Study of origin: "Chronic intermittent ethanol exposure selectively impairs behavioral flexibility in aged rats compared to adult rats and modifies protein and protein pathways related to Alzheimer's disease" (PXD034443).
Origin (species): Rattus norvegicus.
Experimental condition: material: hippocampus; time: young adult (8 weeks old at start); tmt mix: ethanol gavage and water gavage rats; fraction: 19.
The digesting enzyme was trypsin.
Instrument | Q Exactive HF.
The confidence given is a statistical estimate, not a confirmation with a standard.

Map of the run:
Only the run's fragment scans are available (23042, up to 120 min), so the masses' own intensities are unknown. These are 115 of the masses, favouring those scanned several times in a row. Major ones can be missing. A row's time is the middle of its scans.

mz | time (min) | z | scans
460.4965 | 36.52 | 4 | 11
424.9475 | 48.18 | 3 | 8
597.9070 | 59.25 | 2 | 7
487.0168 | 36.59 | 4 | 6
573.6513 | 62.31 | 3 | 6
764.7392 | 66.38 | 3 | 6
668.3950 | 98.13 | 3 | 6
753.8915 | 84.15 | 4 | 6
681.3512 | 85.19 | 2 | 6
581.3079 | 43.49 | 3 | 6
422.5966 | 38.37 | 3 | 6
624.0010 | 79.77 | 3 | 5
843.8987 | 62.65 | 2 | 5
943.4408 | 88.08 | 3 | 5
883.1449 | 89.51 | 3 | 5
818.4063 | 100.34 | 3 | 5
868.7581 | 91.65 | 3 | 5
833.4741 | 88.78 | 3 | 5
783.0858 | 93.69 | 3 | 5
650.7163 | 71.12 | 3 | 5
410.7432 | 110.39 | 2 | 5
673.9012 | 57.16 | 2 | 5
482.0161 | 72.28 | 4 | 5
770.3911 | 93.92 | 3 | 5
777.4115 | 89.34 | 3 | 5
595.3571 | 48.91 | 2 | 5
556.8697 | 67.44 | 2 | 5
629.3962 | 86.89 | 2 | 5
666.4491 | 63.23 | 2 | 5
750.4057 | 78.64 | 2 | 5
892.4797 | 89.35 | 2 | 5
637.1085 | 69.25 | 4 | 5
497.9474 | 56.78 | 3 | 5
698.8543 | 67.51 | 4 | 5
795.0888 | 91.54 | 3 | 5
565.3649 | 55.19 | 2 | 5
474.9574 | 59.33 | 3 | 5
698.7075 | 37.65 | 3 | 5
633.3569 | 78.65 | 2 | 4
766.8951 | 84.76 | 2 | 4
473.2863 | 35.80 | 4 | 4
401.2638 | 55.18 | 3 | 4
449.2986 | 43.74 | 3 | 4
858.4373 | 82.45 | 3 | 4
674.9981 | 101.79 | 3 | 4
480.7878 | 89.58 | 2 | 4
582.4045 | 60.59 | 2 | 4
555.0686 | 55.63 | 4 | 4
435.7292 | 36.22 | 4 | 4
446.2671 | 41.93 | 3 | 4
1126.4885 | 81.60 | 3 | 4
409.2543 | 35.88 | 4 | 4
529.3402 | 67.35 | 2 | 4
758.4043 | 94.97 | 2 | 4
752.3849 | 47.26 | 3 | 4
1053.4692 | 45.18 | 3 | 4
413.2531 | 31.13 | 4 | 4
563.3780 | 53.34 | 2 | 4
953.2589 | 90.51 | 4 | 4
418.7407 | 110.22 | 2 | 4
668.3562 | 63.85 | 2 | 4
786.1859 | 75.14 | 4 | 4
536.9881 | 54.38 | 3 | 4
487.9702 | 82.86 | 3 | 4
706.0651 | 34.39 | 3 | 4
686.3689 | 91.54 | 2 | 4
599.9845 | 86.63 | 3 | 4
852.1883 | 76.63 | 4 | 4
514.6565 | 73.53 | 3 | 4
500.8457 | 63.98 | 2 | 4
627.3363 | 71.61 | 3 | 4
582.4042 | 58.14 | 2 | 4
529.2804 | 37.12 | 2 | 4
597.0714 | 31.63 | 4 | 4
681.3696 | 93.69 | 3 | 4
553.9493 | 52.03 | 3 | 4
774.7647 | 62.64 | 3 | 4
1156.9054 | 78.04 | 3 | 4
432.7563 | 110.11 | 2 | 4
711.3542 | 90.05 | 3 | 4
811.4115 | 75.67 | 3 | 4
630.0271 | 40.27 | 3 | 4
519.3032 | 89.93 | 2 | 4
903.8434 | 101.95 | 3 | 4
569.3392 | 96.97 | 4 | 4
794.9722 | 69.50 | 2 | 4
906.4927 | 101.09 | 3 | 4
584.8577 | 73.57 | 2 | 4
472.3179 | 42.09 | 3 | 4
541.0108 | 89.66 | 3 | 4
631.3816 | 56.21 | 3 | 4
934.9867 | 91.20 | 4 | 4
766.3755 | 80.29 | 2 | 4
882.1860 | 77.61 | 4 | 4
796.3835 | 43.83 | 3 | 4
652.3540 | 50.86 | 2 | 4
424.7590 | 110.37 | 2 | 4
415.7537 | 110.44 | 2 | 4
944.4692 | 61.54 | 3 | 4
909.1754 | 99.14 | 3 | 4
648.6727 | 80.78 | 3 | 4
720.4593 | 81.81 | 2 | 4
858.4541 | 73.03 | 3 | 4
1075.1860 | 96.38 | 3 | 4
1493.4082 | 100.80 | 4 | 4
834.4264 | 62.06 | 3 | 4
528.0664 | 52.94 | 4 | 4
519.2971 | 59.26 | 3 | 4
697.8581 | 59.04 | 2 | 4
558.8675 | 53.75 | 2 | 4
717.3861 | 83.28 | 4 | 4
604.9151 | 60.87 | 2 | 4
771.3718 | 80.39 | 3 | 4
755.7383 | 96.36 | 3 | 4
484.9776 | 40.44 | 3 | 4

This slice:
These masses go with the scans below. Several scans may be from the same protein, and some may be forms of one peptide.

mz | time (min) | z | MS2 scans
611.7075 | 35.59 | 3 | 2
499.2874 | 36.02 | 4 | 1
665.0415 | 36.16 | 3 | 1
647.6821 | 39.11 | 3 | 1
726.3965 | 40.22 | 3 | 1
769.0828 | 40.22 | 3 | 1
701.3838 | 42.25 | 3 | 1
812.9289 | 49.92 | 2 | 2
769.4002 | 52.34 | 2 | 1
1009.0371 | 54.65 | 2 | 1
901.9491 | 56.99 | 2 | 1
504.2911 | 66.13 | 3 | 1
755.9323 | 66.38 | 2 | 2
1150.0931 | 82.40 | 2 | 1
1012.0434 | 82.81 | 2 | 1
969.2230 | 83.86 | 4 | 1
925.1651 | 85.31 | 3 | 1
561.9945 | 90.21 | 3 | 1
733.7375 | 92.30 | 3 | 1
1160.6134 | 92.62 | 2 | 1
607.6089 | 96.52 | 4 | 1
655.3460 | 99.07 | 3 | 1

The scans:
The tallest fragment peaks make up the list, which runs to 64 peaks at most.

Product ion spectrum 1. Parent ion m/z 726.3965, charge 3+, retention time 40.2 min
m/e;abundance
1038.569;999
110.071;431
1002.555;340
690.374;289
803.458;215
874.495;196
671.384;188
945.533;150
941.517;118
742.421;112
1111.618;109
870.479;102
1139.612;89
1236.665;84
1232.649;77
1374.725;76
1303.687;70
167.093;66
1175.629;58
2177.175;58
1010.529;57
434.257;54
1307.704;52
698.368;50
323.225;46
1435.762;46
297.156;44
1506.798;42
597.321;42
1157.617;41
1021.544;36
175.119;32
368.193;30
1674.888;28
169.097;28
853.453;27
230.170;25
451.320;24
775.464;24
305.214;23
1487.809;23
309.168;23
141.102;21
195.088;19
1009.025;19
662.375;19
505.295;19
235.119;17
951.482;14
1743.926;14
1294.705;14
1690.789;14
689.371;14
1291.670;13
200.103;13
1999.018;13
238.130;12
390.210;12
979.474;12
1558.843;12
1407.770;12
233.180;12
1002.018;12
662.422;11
Explained peaks: y1 = 175.119; y3 = 390.210; y6 = 671.384; y7 = 742.421; y8 = 870.479; y9 = 941.517; y10 = 1038.569; y11 = 1175.629; y12 = 1232.649; y13 = 1303.687; y14 = 1374.725; y15 = 1487.809; y16 = 1558.843; y18 = 1743.926; b1 = 434.257; b2 = 505.295; b4 = 690.374; b5 = 803.458; b6 = 874.495; b7 = 945.533; b8 = 1002.555; b9 = 1139.612; b10 = 1236.665; b11 = 1307.704; b12 = 1435.762; b13 = 1506.798; b15 = 1674.888; y8-NH3 = 853.453; y10-NH3 = 1021.544; y11-H2O = 1157.617; a4 = 662.375; a5 = 775.464; a9 = 1111.618; a12 = 1407.770; parent = 2177.175; int. PA-CO = 141.102; int. GH-CO = 167.093; int. PA = 169.097; int. GH = 195.088; int. AQ = 200.103; int. HP = 235.119; int. PAQ = 297.156; int. PAQA = 368.193; H immonium = 110.071; tag ion = 305.214
Matches: {"[TMTpro]-EANALAAGHPAQAPAINTR": 0.99}
From: Spectrin beta chain, non-erythrocytic 2 (Sptbn2, Q9QWN8)

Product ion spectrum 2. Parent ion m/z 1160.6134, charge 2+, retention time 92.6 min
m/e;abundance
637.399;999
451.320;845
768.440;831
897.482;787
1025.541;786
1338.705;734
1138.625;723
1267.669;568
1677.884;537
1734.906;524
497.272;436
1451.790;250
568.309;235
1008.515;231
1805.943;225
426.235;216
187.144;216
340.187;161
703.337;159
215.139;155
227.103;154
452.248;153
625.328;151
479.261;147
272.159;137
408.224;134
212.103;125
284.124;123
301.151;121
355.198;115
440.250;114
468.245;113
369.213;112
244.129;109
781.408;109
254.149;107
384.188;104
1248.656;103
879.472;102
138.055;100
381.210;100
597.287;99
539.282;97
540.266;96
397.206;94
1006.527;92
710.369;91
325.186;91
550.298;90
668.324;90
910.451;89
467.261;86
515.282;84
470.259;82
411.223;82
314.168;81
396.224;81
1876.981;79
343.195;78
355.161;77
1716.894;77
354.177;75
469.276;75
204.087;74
Explained peaks: y1 = 451.320; y2 = 637.399; y3 = 768.440; y4 = 897.482; y5 = 1025.541; y6 = 1138.625; y7 = 1267.669; y8 = 1338.705; y9 = 1451.790; y11 = 1677.884; y12 = 1734.906; y13 = 1805.943; y14 = 1876.981; b2 = 215.139; b3 = 272.159; b6 = 515.282; y4-H2O = 879.472; y5-NH3 = 1008.515; y12-H2O = 1716.894; b3-H2O = 254.149; b4-H2O = 355.198; b5-H2O = 426.235; b6-H2O = 497.272; b7-H2O = 568.309; b8-H2O = 625.328; a2 = 187.144; int. PE = 227.103; int. TAA = 244.129; int. GPE = 284.124; int. GTAA = 301.151; int. PEL = 340.187; int. LGTA = 343.195; int. AGPE = 355.161; int. GPEL = 397.206; int. PELA = 411.223; int. PELAE = 540.266
Matches: {"TLGTAAAGPELAELQEMWK[TMTpro]": 0.99}
From: Spectrin beta chain, non-erythrocytic 2 (Sptbn2, Q9QWN8)

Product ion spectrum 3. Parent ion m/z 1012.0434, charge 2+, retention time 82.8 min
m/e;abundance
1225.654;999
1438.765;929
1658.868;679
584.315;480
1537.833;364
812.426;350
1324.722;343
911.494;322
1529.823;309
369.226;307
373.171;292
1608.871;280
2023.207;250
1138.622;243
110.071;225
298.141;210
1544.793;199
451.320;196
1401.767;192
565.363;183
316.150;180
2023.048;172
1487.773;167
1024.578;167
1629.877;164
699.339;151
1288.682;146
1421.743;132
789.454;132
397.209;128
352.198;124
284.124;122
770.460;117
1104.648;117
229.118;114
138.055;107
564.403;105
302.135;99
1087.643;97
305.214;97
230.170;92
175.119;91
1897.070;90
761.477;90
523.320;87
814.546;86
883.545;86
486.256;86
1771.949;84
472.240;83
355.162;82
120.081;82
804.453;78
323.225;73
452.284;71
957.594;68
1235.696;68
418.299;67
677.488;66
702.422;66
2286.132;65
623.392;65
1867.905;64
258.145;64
Explained peaks: y1 = 175.119; y3 = 369.226; y5 = 584.315; y6 = 699.339; y7 = 812.426; y8 = 911.494; y9 = 1024.578; y10 = 1138.622; y11 = 1225.654; y13 = 1438.765; y14 = 1537.833; y15 = 1608.871; b2 = 229.118; b3 = 316.150; b5 = 486.256; y3-NH3 = 352.198; b3-H2O = 298.141; b4-H2O = 397.209; int. SVA = 258.145; int. DSV-H2O = 284.124; int. DSV = 302.135; int. DSVA = 373.171
Matches: {"IDSVAVNVSNLVLDSQPPR": 0.99}
From: ubiquitinyl hydrolase 1 (Otud6b, A0A1W2Q6D9)

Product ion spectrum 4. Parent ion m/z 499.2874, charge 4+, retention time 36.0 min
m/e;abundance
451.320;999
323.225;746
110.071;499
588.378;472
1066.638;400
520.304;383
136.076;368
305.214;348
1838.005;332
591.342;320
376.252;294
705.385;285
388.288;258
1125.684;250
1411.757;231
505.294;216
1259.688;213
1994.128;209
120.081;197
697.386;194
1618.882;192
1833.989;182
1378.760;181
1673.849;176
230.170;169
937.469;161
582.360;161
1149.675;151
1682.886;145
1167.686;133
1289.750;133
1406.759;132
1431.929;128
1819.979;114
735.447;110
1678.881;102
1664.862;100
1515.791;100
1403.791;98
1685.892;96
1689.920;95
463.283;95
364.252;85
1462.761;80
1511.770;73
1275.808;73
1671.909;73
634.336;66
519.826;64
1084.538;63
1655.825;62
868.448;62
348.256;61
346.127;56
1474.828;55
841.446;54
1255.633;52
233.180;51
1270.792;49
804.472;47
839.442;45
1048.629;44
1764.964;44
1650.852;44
Explained peaks: y1 = 451.320; y2 = 582.360; y3 = 697.386; b1 = 376.252; b2 = 505.294; b3 = 634.336; b4 = 1066.638; b5 = 1167.686; b7 = 1411.757; b4-H2O = 1048.629; b5-H2O = 1149.675; a1 = 348.256; int. TED = 346.127; tag ion = 305.214
Matches: {"[TMTpro]-AEEK[TMTpro]TEDMK[TMTpro] isolated at M+1": 0.90}
From: Syntaxin-binding protein 6 (Stxbp6, A0A8I6AIW8)

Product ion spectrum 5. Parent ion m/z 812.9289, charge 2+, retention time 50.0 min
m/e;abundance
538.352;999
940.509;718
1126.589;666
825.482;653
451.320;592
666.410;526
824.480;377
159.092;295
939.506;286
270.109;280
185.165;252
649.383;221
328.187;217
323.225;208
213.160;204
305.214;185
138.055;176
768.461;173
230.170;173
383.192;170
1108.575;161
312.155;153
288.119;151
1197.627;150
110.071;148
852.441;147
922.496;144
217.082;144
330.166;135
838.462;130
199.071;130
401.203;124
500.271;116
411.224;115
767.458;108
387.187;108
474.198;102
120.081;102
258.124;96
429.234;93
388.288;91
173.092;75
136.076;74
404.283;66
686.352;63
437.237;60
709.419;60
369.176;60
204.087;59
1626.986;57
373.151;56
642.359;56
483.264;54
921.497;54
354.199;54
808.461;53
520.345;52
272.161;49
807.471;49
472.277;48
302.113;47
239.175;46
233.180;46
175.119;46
Explained peaks: y1 = 451.320; y2 = 538.352; y3 = 666.410; y4 = 767.458; y5 = 824.480; y6 = 939.506; b2 = 213.160; b3 = 328.187; b4 = 429.234; b5 = 500.271; b6 = 686.352; y2-H2O = 520.345; y3-NH3 = 649.383; y6-H2O = 921.497; b4-H2O = 411.224; a2 = 185.165; a5 = 472.277; int. TA = 173.092; int. DT-H2O = 199.071; int. DT = 217.082; int. AW = 258.124; int. DTA-H2O = 270.109; int. DTA = 288.119; int. WD = 302.113; int. LDT-H2O = 312.155; int. LDT = 330.166; int. AWD = 373.151; int. LDTA = 401.203; int. DTAW = 474.198; W immonium = 159.092; tag ion = 305.214
Matches: {"VLDTAWDGTQSK[TMTpro]": 0.99}
From: Spectrin beta chain, non-erythrocytic 2 (Sptbn2, Q9QWN8)

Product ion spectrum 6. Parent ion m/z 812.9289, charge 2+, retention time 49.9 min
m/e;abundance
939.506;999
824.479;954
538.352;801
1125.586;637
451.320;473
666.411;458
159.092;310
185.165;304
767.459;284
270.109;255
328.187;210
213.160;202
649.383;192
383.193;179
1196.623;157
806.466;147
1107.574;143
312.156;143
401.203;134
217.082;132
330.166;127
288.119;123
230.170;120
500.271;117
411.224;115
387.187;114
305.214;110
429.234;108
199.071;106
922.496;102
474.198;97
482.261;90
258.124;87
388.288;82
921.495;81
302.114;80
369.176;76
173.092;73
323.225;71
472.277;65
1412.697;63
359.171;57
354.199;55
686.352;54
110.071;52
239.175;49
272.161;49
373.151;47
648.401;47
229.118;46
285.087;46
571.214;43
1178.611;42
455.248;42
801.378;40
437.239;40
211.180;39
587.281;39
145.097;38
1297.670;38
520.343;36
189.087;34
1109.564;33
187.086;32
Same precursor as scan 5 and at about the same time. Shared peaks include scan 5's b5, b6, y1, y2, y3, y4, y5 and y6.
Explained peaks: y1 = 451.320; y2 = 538.352; y3 = 666.411; y4 = 767.459; y5 = 824.479; y6 = 939.506; y7 = 1125.586; y8 = 1196.623; y9 = 1297.670; y10 = 1412.697; b2 = 213.160; b3 = 328.187; b4 = 429.234; b5 = 500.271; b6 = 686.352; b7 = 801.378; y2-H2O = 520.343; y3-H2O = 648.401; y3-NH3 = 649.383; y5-H2O = 806.466; y6-H2O = 921.495; y7-H2O = 1107.574; y8-H2O = 1178.611; b4-H2O = 411.224; b5-H2O = 482.261; a2 = 185.165; a5 = 472.277; int. TA-CO = 145.097; int. TA = 173.092; int. DT-CO = 189.087; int. DT-H2O = 199.071; int. DT = 217.082; int. LD = 229.118; int. AW = 258.124; int. DTA-H2O = 270.109; int. DTA = 288.119; int. WD = 302.114; int. LDT-H2O = 312.156; int. LDT = 330.166; int. TAW = 359.171; int. AWD = 373.151; int. LDTA = 401.203; int. DTAW = 474.198; W immonium = 159.092; tag ion = 305.214
Matches: {"VLDTAWDGTQSK[TMTpro]": 0.99}
From: Spectrin beta chain, non-erythrocytic 2 (Sptbn2, Q9QWN8)

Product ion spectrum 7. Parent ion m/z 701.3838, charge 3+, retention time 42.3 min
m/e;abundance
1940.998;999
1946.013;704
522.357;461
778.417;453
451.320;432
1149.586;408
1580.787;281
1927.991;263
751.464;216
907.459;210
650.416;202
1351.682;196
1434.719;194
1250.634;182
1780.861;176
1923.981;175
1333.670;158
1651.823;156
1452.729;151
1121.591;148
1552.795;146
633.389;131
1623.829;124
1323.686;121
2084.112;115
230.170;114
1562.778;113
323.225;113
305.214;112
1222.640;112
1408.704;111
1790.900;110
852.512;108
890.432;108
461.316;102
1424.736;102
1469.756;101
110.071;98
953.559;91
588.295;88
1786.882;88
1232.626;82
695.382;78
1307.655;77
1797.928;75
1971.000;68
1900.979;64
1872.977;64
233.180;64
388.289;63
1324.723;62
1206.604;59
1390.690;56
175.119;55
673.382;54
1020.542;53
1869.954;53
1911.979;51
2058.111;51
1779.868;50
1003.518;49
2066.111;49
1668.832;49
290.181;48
Explained peaks: y1 = 451.320; y2 = 522.357; y3 = 650.416; y4 = 751.464; y5 = 852.512; y6 = 953.559; y9 = 1324.723; b1 = 461.316; b3 = 778.417; b4 = 907.459; b5 = 1020.542; b6 = 1149.586; b7 = 1250.634; b8 = 1351.682; b9 = 1452.729; b10 = 1580.787; b11 = 1651.823; y3-NH3 = 633.389; y11-H2O = 1623.829; b4-NH3 = 890.432; b5-NH3 = 1003.518; b7-H2O = 1232.626; b8-H2O = 1333.670; b9-H2O = 1434.719; b10-H2O = 1562.778; a6 = 1121.591; a7 = 1222.640; a8 = 1323.686; a9 = 1424.736; a10 = 1552.795; parent-H2O³⁺ = 695.382; tag ion = 305.214
Matches: {"[TMTpro]-RW[Oxidation]DELETTTQAK[TMTpro]": 0.75}
From: Spectrin beta chain, non-erythrocytic 2 (Sptbn2, Q9QWN8), if the peptide is right

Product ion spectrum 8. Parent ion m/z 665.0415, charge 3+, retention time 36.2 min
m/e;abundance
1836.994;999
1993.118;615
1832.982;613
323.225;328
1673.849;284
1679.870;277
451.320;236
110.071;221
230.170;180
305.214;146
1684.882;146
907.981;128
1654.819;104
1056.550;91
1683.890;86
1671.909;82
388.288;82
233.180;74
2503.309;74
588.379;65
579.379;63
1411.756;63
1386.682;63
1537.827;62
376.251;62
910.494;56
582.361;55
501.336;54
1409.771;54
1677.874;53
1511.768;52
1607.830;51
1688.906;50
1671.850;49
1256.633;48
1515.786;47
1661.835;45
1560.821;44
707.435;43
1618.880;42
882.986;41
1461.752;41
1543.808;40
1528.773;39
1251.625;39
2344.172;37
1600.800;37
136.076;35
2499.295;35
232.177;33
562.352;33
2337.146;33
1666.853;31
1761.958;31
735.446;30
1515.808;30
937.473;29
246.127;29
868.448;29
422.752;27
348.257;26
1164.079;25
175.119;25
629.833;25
Explained peaks: y1 = 451.320; y2 = 582.361; b1 = 376.251; b7 = 1411.756; a1 = 348.257; parent = 1993.118; tag ion = 305.214
Matches: {"[TMTpro]-AEEK[TMTpro]TEDMK[TMTpro]": 0.90}
From: Syntaxin-binding protein 6 (Stxbp6, A0A8I6AIW8)

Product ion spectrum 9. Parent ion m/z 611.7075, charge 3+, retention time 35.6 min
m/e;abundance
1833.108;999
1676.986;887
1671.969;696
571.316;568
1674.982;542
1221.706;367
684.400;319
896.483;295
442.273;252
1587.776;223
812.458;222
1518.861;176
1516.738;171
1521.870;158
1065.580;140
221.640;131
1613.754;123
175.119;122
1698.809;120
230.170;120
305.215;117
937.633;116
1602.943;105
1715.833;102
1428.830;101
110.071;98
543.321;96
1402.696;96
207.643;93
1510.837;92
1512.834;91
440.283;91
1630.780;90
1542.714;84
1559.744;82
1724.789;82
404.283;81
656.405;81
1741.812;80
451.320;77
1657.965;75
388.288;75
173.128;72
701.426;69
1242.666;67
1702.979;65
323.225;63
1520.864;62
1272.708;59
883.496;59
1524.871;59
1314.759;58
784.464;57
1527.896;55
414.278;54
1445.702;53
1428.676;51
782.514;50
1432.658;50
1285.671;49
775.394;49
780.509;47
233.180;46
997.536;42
Explained peaks: y1 = 451.320; y5 = 896.483; b1 = 404.283; b3 = 937.633; parent = 1833.108; tag ion = 305.215
Matches: {"[TMTpro]-VTK[TMTpro]PC[Carbamidomethyl]TSK[TMTpro]": 0.85}
From: Midkine (Mdk, Q9R1S9)

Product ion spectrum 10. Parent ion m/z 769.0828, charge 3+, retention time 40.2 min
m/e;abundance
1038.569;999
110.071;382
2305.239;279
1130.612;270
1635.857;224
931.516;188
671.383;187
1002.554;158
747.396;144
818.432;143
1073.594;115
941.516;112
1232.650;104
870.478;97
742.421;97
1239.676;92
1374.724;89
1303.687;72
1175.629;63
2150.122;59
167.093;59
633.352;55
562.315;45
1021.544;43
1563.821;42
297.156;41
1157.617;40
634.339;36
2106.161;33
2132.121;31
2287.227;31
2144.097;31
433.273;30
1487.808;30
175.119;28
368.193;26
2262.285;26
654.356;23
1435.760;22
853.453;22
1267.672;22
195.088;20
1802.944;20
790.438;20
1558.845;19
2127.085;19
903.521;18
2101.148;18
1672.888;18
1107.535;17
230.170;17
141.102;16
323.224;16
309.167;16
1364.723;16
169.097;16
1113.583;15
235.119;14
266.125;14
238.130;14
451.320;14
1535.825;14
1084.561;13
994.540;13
Relative to scan 1, this peptide measures about 128.06 Da heavier. The peaks in common include that scan's y9, y10, y11, y12, y13, y14, y15 and y16. Moved by the same mass: scan 1's b1 to 562.315 (b2 here), b2 to 633.352 (b3 here), b4 to 818.432 (b5 here), b5 to 931.516 (b6 here), b6 to 1002.554 (b7 here).
Explained peaks: y1 = 175.119; y6 = 671.383; y7 = 742.421; y8 = 870.478; y9 = 941.516; y10 = 1038.569; y11 = 1175.629; y12 = 1232.650; y13 = 1303.687; y14 = 1374.724; y15 = 1487.808; y16 = 1558.845; y17 = 1672.888; b1 = 433.273; b2 = 562.315; b3 = 633.352; b4 = 747.396; b5 = 818.432; b6 = 931.516; b7 = 1002.554; b8 = 1073.594; b9 = 1130.612; b10 = 1267.672; b10²⁺ = 634.339; b11 = 1364.723; b12 = 1435.760; b13 = 1563.821; b16 = 1802.944; y6-NH3 = 654.356; y8-NH3 = 853.453; y10-NH3 = 1021.544; y11-H2O = 1157.617; b9-NH3 = 1113.583; a5 = 790.438; a6 = 903.521; a10 = 1239.676; a13 = 1535.825; parent = 2305.239; int. PA-CO = 141.102; int. GH-CO = 167.093; int. PA = 169.097; int. GH = 195.088; int. HP = 235.119; int. AGH = 266.125; int. PAQ = 297.156; int. PAQA = 368.193; H immonium = 110.071
Matches: {"[TMTpro]-QEANALAAGHPAQAPAINTR": 0.99}
From: Spectrin beta chain, non-erythrocytic 2 (Sptbn2, Q9QWN8)

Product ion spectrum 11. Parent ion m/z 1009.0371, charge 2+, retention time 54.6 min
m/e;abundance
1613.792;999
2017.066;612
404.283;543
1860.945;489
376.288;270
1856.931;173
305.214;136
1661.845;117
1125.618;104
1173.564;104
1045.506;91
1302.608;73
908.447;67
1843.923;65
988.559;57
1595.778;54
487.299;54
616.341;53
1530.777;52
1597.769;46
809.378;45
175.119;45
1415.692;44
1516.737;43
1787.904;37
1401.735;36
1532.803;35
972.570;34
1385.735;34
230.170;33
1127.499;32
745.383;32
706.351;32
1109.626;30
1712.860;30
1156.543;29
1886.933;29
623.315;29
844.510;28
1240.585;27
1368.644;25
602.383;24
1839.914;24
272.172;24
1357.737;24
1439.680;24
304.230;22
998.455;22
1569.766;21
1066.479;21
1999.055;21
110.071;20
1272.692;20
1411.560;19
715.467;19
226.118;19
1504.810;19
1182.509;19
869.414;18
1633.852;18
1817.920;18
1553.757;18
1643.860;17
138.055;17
Explained peaks: y1 = 175.119; y4 = 487.299; y5 = 616.341; y6 = 745.383; y7 = 908.447; y8 = 1045.506; y9 = 1173.564; y10 = 1302.608; y11 = 1415.692; y12 = 1516.737; y13 = 1613.792; b1 = 404.283; b3 = 602.383; b4 = 715.467; b5 = 844.510; b6 = 972.570; b7 = 1109.626; b8 = 1272.692; b9 = 1401.735; b10 = 1530.777; b11 = 1643.860; y9-NH3 = 1156.543; y13-H2O = 1595.778; a1 = 376.288; parent = 2017.066; int. PTLEQH = 706.351; H immonium = 110.071; tag ion = 305.214
Matches: {"[TMTpro]-VPTLEQHYEELQAR": 0.99}
From: Spectrin beta chain, non-erythrocytic 2 (Sptbn2, Q9QWN8)

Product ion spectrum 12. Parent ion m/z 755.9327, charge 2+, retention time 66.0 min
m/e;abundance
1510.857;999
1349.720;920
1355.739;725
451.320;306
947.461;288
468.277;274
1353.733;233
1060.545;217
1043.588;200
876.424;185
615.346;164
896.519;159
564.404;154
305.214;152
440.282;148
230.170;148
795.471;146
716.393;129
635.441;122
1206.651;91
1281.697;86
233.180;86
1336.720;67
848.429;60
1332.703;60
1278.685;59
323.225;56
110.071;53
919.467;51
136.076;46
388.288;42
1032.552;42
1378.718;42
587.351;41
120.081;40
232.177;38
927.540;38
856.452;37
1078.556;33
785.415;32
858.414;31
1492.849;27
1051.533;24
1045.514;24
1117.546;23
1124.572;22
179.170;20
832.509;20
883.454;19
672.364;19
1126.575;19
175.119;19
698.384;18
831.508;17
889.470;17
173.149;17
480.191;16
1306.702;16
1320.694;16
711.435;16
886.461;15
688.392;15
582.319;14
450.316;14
Explained peaks: y1 = 451.320; y2 = 564.404; y3 = 635.441; y4 = 795.471; y5 = 896.519; y6 = 1043.588; b1 = 468.277; b2 = 615.346; b3 = 716.393; b4 = 876.424; b5 = 947.461; b6 = 1060.545; b3-H2O = 698.384; b4-H2O = 858.414; a1 = 440.282; a2 = 587.351; a3 = 688.392; a4 = 848.429; a5 = 919.467; a6 = 1032.552; parent = 1510.857; int. FTC[Carbamidomethyl]A = 480.191; F immonium = 120.081; Y immonium = 136.076; tag ion = 305.214
Matches: {"[TMTpro]-YFTC[Carbamidomethyl]ALK[TMTpro]": 0.99}
From: Ubiquitin carboxyl-terminal hydrolase CYLD (Cyld, Q66H62)

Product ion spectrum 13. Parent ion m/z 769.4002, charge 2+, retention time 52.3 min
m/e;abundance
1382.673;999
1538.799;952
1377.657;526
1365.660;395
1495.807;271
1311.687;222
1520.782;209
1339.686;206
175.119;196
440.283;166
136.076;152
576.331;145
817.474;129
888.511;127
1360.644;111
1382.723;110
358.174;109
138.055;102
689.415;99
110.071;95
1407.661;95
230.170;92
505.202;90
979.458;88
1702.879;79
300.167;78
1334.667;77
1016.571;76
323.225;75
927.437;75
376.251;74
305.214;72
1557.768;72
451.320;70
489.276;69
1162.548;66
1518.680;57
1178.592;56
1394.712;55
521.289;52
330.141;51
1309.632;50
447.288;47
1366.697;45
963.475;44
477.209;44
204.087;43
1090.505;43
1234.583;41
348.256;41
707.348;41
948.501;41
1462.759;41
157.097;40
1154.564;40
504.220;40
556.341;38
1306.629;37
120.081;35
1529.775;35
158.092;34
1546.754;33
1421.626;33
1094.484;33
Explained peaks: y1 = 175.119; y9 = 1162.548; b1 = 376.251; b2 = 447.288; b3 = 576.331; b4 = 689.415; b5 = 817.474; b6 = 888.511; b7 = 1016.571; y1-NH3 = 158.092; y3-H2O = 504.220; y3-NH3 = 505.202; a1 = 348.256; tag ion = 305.214
Matches: {"[TMTpro]-AAELQAQW[Dioxidation]ER": 0.90}
From: Spectrin beta chain, non-erythrocytic 2 (Sptbn2, Q9QWN8)

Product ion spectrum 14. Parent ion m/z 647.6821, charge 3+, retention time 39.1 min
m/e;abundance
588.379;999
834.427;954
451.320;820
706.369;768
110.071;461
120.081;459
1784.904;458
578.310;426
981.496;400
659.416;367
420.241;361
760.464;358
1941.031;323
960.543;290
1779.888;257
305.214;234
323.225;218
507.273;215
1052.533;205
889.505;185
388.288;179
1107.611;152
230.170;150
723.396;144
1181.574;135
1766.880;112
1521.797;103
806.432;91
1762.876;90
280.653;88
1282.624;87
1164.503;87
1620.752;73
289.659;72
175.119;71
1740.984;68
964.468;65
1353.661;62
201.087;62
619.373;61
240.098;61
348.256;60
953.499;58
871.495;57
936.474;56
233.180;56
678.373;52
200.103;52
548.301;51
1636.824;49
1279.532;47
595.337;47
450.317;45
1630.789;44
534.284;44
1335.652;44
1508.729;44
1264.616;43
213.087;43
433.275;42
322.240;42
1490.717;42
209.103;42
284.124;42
Explained peaks: y1 = 451.320; y2 = 588.379; y3 = 659.416; y4 = 760.464; y5 = 889.505; y6 = 960.543; y7 = 1107.611; y11 = 1521.797; b1 = 420.241; b2 = 507.273; b3 = 578.310; b4 = 706.369; b5 = 834.427; b6 = 981.496; b7 = 1052.533; b8 = 1181.574; b9 = 1282.624; b10 = 1353.661; b11 = 1490.717; y5-H2O = 871.495; b6-NH3 = 964.468; b9-H2O = 1264.616; b10-H2O = 1335.652; a4 = 678.373; a5 = 806.432; a6 = 953.499; parent = 1941.031; int. AQ = 200.103; int. AE = 201.087; int. AH = 209.103; H immonium = 110.071; F immonium = 120.081; tag ion = 305.214
Matches: {"[TMTpro]-N[Deamidated]SAQQFAETAHK[TMTpro]": 0.99}
From: Syntaxin-binding protein 6 (Stxbp6, A0A8I6AIW8)

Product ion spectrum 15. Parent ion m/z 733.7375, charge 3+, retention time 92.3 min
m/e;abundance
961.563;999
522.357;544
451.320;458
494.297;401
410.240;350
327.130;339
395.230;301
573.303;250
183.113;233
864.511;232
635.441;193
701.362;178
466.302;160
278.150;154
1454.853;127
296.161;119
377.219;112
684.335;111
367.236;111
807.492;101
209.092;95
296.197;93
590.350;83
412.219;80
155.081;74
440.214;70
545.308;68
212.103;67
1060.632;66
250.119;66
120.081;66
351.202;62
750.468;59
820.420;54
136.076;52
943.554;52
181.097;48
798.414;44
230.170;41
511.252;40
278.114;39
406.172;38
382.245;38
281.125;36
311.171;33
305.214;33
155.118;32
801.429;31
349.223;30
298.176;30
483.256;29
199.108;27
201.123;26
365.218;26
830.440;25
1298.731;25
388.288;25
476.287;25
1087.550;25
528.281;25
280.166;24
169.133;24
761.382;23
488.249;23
Explained peaks: no assignments
Matches: not identified

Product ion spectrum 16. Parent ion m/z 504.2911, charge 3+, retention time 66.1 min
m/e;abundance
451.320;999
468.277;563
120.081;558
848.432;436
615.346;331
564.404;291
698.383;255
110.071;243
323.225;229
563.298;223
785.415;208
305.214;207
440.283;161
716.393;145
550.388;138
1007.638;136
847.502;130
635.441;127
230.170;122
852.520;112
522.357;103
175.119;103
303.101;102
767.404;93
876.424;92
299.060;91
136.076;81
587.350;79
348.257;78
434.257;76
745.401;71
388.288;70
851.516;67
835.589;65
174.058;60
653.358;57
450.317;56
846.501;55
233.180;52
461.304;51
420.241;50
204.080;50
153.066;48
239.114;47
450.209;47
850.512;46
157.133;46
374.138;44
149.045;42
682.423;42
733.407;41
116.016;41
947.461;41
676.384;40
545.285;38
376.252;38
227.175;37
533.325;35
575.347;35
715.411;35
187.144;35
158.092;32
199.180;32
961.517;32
The same neutral mass as scan 12, at another charge and at about the same time. The peaks in common include that scan's b1, b2, b3, b4, b5, y1, y2 and y3.
Explained peaks: y1 = 451.320; y2 = 564.404; y3 = 635.441; b1 = 468.277; b2 = 615.346; b3 = 716.393; b4 = 876.424; b5 = 947.461; b3-H2O = 698.383; a1 = 440.283; a2 = 587.350; a4 = 848.432; F immonium = 120.081; Y immonium = 136.076; tag ion = 305.214
Matches: {"[TMTpro]-YFTC[Carbamidomethyl]ALK[TMTpro]": 0.99}
From: Ubiquitin carboxyl-terminal hydrolase CYLD (Cyld, Q66H62)

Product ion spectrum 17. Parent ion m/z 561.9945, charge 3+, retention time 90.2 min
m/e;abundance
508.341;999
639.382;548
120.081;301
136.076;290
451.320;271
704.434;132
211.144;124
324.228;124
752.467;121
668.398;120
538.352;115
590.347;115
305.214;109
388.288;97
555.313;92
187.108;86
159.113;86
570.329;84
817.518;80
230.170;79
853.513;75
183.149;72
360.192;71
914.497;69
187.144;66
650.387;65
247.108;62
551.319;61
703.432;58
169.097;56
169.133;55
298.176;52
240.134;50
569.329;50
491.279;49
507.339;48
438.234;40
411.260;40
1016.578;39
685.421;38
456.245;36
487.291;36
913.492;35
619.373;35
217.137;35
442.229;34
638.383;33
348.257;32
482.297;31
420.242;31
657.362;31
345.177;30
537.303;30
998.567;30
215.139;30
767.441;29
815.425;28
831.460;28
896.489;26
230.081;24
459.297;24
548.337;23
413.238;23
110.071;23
Explained peaks: y1 = 451.320; y2 = 508.341; y3 = 639.382; y4 = 752.467; y5 = 853.513; y6 = 1016.578; b2 = 187.108; b4 = 345.177; b5 = 442.229; b6 = 555.313; b7 = 668.398; b8 = 831.460; y6-H2O = 998.567; b2-H2O = 169.097; b3-H2O = 240.134; b6-H2O = 537.303; b7-H2O = 650.387; b9-H2O = 914.497; a2 = 159.113; int. PL-CO = 183.149; int. TL-CO = 187.144; int. PL = 211.144; int. TL = 215.139; int. SPL = 298.176; int. PLL = 324.228; int. SPLL = 411.260; int. PLLY = 487.291; Y immonium = 136.076; tag ion = 305.214
Matches: {"VSASPLLYTLMGK[TMTpro]": 0.99}
From: Transferrin receptor protein 1 (Tfrc, Q99376)

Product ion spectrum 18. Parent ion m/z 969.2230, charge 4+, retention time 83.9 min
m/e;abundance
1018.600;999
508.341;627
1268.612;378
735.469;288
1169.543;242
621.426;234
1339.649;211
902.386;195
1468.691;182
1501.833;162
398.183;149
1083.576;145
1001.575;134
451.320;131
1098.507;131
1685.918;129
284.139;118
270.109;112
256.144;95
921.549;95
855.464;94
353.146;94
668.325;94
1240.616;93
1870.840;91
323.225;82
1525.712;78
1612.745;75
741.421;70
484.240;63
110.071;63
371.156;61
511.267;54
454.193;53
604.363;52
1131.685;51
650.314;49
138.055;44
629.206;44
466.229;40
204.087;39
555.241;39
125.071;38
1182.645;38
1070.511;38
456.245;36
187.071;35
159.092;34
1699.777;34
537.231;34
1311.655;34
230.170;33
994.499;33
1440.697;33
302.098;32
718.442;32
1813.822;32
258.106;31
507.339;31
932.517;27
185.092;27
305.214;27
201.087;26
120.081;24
Explained peaks: y1 = 451.320; y2 = 508.341; y3 = 621.426; y4 = 735.469; y5 = 921.549; y6 = 1018.600; y7 = 1131.685; y11 = 1501.833; y13 = 1685.918; b2 = 187.071; b8 = 902.386; b10 = 1098.507; b11 = 1169.543; b12 = 1268.612; b13 = 1339.649; b14 = 1468.691; b15 = 1525.712; b16 = 1612.745; b17 = 1699.777; b18 = 1813.822; b19 = 1870.840; y4-NH3 = 718.442; y6-NH3 = 1001.575; b6-H2O = 629.206; a10 = 1070.511; a12 = 1240.616; a13 = 1311.655; a14 = 1440.697; int. SP = 185.092; int. AE = 201.087; int. PW-CO = 256.144; int. PGD = 270.109; int. PW = 284.139; int. GED = 302.098; int. PGDT = 371.156; int. PWN = 398.183; int. PSPGD = 454.193; int. PGDTL = 484.240; int. LPWN = 511.267; int. PSPGDT = 555.241; W immonium = 159.092; tag ion = 305.214
Matches: {"[Acetyl]-SGEDSEVRPVAVAEGSSNGSSGSPSPGDTLPWNLGK[TMTpro]": 0.99}
From: Plectin (Plec, A0ABK0KYZ1)

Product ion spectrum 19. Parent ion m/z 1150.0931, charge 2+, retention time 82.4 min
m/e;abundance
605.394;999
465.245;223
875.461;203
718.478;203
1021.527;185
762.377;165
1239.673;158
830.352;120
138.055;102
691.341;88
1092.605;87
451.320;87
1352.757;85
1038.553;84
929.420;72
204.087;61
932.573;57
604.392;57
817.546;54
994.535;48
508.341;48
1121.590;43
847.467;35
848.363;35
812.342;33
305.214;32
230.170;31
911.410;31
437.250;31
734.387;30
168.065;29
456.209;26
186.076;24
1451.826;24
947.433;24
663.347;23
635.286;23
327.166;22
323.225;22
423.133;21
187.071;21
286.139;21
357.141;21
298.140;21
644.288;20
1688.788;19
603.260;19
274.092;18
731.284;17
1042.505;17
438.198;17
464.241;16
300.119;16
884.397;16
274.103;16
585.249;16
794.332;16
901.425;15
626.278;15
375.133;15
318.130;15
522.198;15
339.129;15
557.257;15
Explained peaks: y1 = 451.320; y2 = 508.341; y3 = 605.394; y4 = 718.478; y5 = 817.546; y6 = 932.573; y7 = 1092.605; y8 = 1239.673; y9 = 1352.757; y10 = 1451.826; b3 = 286.139; b6 = 603.260; b9 = 848.363; b10 = 947.433; b5-H2O = 456.209; b6-H2O = 585.249; b9-H2O = 830.352; b10-H2O = 929.420; b11-H2O = 1042.505; int. GE = 187.071; int. GES = 274.103; int. EST-H2O = 300.119; int. EST = 318.130; int. C[Carbamidomethyl]DV = 375.133; int. FC[Carbamidomethyl]D = 423.133; int. FC[Carbamidomethyl]DV = 522.198; tag ion = 305.214
Matches: {"VGESTESGTVIFC[Carbamidomethyl]DVLPGK[TMTpro]": 0.99}
From: Ubiquitin carboxyl-terminal hydrolase CYLD (Cyld, Q66H62)

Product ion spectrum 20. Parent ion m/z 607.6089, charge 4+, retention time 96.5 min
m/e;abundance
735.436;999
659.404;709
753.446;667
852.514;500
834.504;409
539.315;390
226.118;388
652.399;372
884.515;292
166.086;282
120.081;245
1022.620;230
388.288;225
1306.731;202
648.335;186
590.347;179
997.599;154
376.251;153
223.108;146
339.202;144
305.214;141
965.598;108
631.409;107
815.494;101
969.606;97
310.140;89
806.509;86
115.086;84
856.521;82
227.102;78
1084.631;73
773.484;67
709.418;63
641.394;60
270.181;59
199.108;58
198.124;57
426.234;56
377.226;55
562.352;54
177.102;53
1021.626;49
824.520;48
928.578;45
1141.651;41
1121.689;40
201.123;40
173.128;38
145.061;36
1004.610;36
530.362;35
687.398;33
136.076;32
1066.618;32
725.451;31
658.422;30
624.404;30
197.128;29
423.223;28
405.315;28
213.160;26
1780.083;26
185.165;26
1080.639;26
Explained peaks: y1 = 166.086; y2 = 223.108; y3 = 310.140; y4 = 423.223; y6 = 648.335; y7 = 1080.639; y9 = 1306.731; b1 = 376.251; b2 = 539.315; b3 = 652.399; b4 = 753.446; b5 = 852.514; b6 = 965.598; b7 = 1022.620; b8 = 1121.689; b11 = 1780.083; b4-H2O = 735.436; b5-H2O = 834.504; b7-H2O = 1004.610; a3 = 624.404; a4 = 725.451; a5 = 824.520; int. SG = 145.061; int. TV-CO = 173.128; int. VL-CO = 185.165; int. VP = 197.128; int. PQ-CO = 198.124; int. PE-CO = 199.108; int. TV = 201.123; int. VL = 213.160; int. PQ = 226.118; int. PE = 227.102; int. VLG = 270.181; int. PQI = 339.202; int. PQIS = 426.234; int. K[TMTpro]P = 530.362; int. EK[TMTpro] = 562.352; int. PEK[TMTpro]-H2O = 641.394; int. K[TMTpro]PQ = 658.422; int. PEK[TMTpro] = 659.404; int. PEK[TMTpro]PQ = 884.515; int. PEK[TMTpro]PQI = 997.599; F immonium = 120.081; Y immonium = 136.076; tag ion = 305.214
Matches: {"[TMTpro]-AYLTVLGVPEK[TMTpro]PQISGF": 0.99}
From: Cell adhesion molecule 2 (Cadm2, Q1WIM2)

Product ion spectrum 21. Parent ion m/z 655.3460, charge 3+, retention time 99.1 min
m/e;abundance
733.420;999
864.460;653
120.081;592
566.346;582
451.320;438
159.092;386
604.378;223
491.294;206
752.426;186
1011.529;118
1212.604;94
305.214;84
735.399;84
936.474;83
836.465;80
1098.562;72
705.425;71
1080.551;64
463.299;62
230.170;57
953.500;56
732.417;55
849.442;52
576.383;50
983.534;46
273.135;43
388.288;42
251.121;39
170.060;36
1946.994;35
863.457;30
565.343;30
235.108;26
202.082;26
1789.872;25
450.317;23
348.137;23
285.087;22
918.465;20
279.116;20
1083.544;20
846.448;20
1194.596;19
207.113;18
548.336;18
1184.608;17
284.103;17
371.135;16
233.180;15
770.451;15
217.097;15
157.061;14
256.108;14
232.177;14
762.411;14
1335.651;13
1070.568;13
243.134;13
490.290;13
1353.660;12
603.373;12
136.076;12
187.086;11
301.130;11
Explained peaks: y1 = 451.320; y2 = 566.346; y3 = 752.426; y5 = 953.500; b1 = 491.294; b2 = 604.378; b3 = 733.420; b4 = 864.460; b5 = 1011.529; b6 = 1098.562; b7 = 1212.604; y2-H2O = 548.336; y3-NH3 = 735.399; y4-NH3 = 849.442; y5-NH3 = 936.474; y6-NH3 = 1083.544; b4-H2O = 846.448; b6-H2O = 1080.551; b7-H2O = 1194.596; a1 = 463.299; a2 = 576.383; a3 = 705.425; a4 = 836.465; a5 = 983.534; a6 = 1070.568; a7 = 1184.608; int. SN = 202.082; int. FS-CO = 207.113; int. FS-H2O = 217.097; int. FS = 235.108; int. LE = 243.134; int. MF-CO = 251.121; int. NW-CO = 273.135; int. MF = 279.116; int. NW = 301.130; F immonium = 120.081; W immonium = 159.092; tag ion = 305.214
Matches: {"[TMTpro]-WLEMFSNWDK[TMTpro]": 0.99}
From: TBC1 domain family, member 10b (Predicted) (Tbc1d10b, A6I9M3)

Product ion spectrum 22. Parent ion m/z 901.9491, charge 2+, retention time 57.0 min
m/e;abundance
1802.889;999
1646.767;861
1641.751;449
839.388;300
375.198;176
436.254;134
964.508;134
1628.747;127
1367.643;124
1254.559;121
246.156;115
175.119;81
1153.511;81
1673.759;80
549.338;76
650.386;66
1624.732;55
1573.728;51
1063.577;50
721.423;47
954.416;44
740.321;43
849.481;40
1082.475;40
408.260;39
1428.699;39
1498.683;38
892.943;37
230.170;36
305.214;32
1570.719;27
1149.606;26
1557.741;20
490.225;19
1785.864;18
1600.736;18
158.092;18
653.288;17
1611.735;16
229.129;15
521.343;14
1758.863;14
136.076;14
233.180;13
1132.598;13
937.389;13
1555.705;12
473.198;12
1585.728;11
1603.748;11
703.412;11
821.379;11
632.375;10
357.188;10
Explained peaks: y1 = 175.119; y2 = 246.156; y3 = 375.198; y4 = 490.225; y5 = 653.288; y6 = 740.321; y7 = 839.388; y8 = 954.416; y9 = 1082.475; y10 = 1153.511; y11 = 1254.559; y12 = 1367.643; b1 = 436.254; b2 = 549.338; b3 = 650.386; b4 = 721.423; b5 = 849.481; b6 = 964.508; b7 = 1063.577; b10 = 1428.699; b11 = 1557.741; y1-NH3 = 158.092; y2-NH3 = 229.129; y3-H2O = 357.188; y4-NH3 = 473.198; y7-H2O = 821.379; y8-NH3 = 937.389; b3-H2O = 632.375; b4-H2O = 703.412; b8-H2O = 1132.598; a1 = 408.260; a2 = 521.343; parent-H2O²⁺ = 892.943; parent = 1802.889; Y immonium = 136.076; tag ion = 305.214
Matches: {"[TMTpro]-MLTAQDVSYDEAR": 0.99}
From: Spectrin beta chain, non-erythrocytic 2 (Sptbn2, Q9QWN8)

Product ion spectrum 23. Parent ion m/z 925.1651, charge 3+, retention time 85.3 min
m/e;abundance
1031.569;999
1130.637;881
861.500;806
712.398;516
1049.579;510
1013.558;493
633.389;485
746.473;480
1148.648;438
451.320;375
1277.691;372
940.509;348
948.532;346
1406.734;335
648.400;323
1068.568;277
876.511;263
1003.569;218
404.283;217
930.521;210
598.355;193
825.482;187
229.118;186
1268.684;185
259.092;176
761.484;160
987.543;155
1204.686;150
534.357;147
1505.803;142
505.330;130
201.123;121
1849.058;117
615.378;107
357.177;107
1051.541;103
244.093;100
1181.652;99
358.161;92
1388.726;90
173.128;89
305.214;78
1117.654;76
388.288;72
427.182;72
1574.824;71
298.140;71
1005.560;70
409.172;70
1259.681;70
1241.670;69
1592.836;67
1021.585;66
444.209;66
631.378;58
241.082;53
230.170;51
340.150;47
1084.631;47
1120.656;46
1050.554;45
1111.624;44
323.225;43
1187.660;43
Explained peaks: y1 = 451.320; y2 = 598.355; y3 = 712.398; y4 = 825.482; y5 = 940.509; y6 = 1068.568; y7 = 1181.652; y8 = 1268.684; b1 = 404.283; b2 = 505.330; b3 = 633.389; b4 = 746.473; b5 = 861.500; b6 = 948.532; b7 = 1049.579; b8 = 1148.648; b9 = 1277.691; b10 = 1406.734; b11 = 1505.803; b12 = 1592.836; y2-CH4SO = 534.357; y3-CH4SO = 648.400; y4-CH4SO = 761.484; y5-CH4SO = 876.511; y6-H2O = 1050.554; y6-NH3 = 1051.541; y7-CH4SO = 1117.654; y8-CH4SO = 1204.686; b3-H2O = 615.378; b6-H2O = 930.521; b7-H2O = 1031.569; b8-H2O = 1130.637; b9-H2O = 1259.681; b10-H2O = 1388.726; b12-H2O = 1574.824; a7 = 1021.585; a8 = 1120.656; int. TV-CO = 173.128; int. TV = 201.123; int. LD = 229.118; int. EE-H2O = 241.082; int. QD = 244.093; int. EE = 259.092; int. VEE-H2O = 340.150; int. QLD = 357.177; int. VEE = 358.161; int. QLDS = 444.209; tag ion = 305.214
Matches: {"[TMTpro]-VTQLDSTVEEVSLQDINM[Oxidation]K[TMTpro]": 0.99}
From: Wiskott-Aldrich syndrome protein family member (Wasf3, M0R7F3)

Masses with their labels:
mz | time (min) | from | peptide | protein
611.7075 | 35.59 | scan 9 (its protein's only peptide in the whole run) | [TMTpro]-VTK[TMTpro]PC[Carbamidomethyl]TSK[TMTpro] | Mdk (rests on one peptide)
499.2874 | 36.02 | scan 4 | [TMTpro]-AEEK[TMTpro]TEDMK[TMTpro] isolated at M+1 | Stxbp6
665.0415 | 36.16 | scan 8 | [TMTpro]-AEEK[TMTpro]TEDMK[TMTpro] | Stxbp6
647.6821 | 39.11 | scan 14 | [TMTpro]-N[Deamidated]SAQQFAETAHK[TMTpro] | Stxbp6
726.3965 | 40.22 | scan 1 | [TMTpro]-EANALAAGHPAQAPAINTR | Sptbn2
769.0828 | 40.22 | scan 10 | [TMTpro]-QEANALAAGHPAQAPAINTR | Sptbn2
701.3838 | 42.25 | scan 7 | [TMTpro]-RW[Oxidation]DELETTTQAK[TMTpro] (uncertain) | Sptbn2, if the peptide is right
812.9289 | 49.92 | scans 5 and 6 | VLDTAWDGTQSK[TMTpro] | Sptbn2
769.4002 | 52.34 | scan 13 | [TMTpro]-AAELQAQW[Dioxidation]ER | Sptbn2
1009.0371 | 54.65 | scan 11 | [TMTpro]-VPTLEQHYEELQAR | Sptbn2
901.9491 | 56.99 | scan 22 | [TMTpro]-MLTAQDVSYDEAR | Sptbn2
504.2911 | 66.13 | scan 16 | [TMTpro]-YFTC[Carbamidomethyl]ALK[TMTpro] | Cyld
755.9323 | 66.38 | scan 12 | [TMTpro]-YFTC[Carbamidomethyl]ALK[TMTpro] | Cyld
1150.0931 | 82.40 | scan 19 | VGESTESGTVIFC[Carbamidomethyl]DVLPGK[TMTpro] | Cyld
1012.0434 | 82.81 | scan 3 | IDSVAVNVSNLVLDSQPPR | Otud6b
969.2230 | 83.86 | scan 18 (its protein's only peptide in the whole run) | [Acetyl]-SGEDSEVRPVAVAEGSSNGSSGSPSPGDTLPWNLGK[TMTpro] | Plec (rests on one peptide)
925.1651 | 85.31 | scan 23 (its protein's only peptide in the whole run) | [TMTpro]-VTQLDSTVEEVSLQDINM[Oxidation]K[TMTpro] | Wasf3 (rests on one peptide)
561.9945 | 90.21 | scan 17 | VSASPLLYTLMGK[TMTpro] | Tfrc
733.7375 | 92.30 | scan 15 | unknown | -
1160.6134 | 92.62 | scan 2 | TLGTAAAGPELAELQEMWK[TMTpro] | Sptbn2
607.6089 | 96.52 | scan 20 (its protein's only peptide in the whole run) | [TMTpro]-AYLTVLGVPEK[TMTpro]PQISGF | Cadm2 (rests on one peptide)
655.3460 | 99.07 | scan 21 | [TMTpro]-WLEMFSNWDK[TMTpro] | Tbc1d10b

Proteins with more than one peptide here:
- Scans 1, 2, 5, 6, 10, 11, 13 and 22: 7 peptides of Spectrin beta chain, non-erythrocytic 2 (Sptbn2, Q9QWN8). These scans cover residues 722-731, 827-840, 1020-1039, 1298-1310, 1553-1571 and 2118-2129 of its 2388 residues. Scan 7 may belong here too.
- Scans 4, 8 and 14: 2 peptides of Syntaxin-binding protein 6 (Stxbp6, A0A8I6AIW8). These scans cover residues 183-203 of its 242 residues.
- Scans 12, 16 and 19: 2 peptides of Ubiquitin carboxyl-terminal hydrolase CYLD (Cyld, Q66H62). These scans cover residues 240-258 and 520-526 of its 953 residues.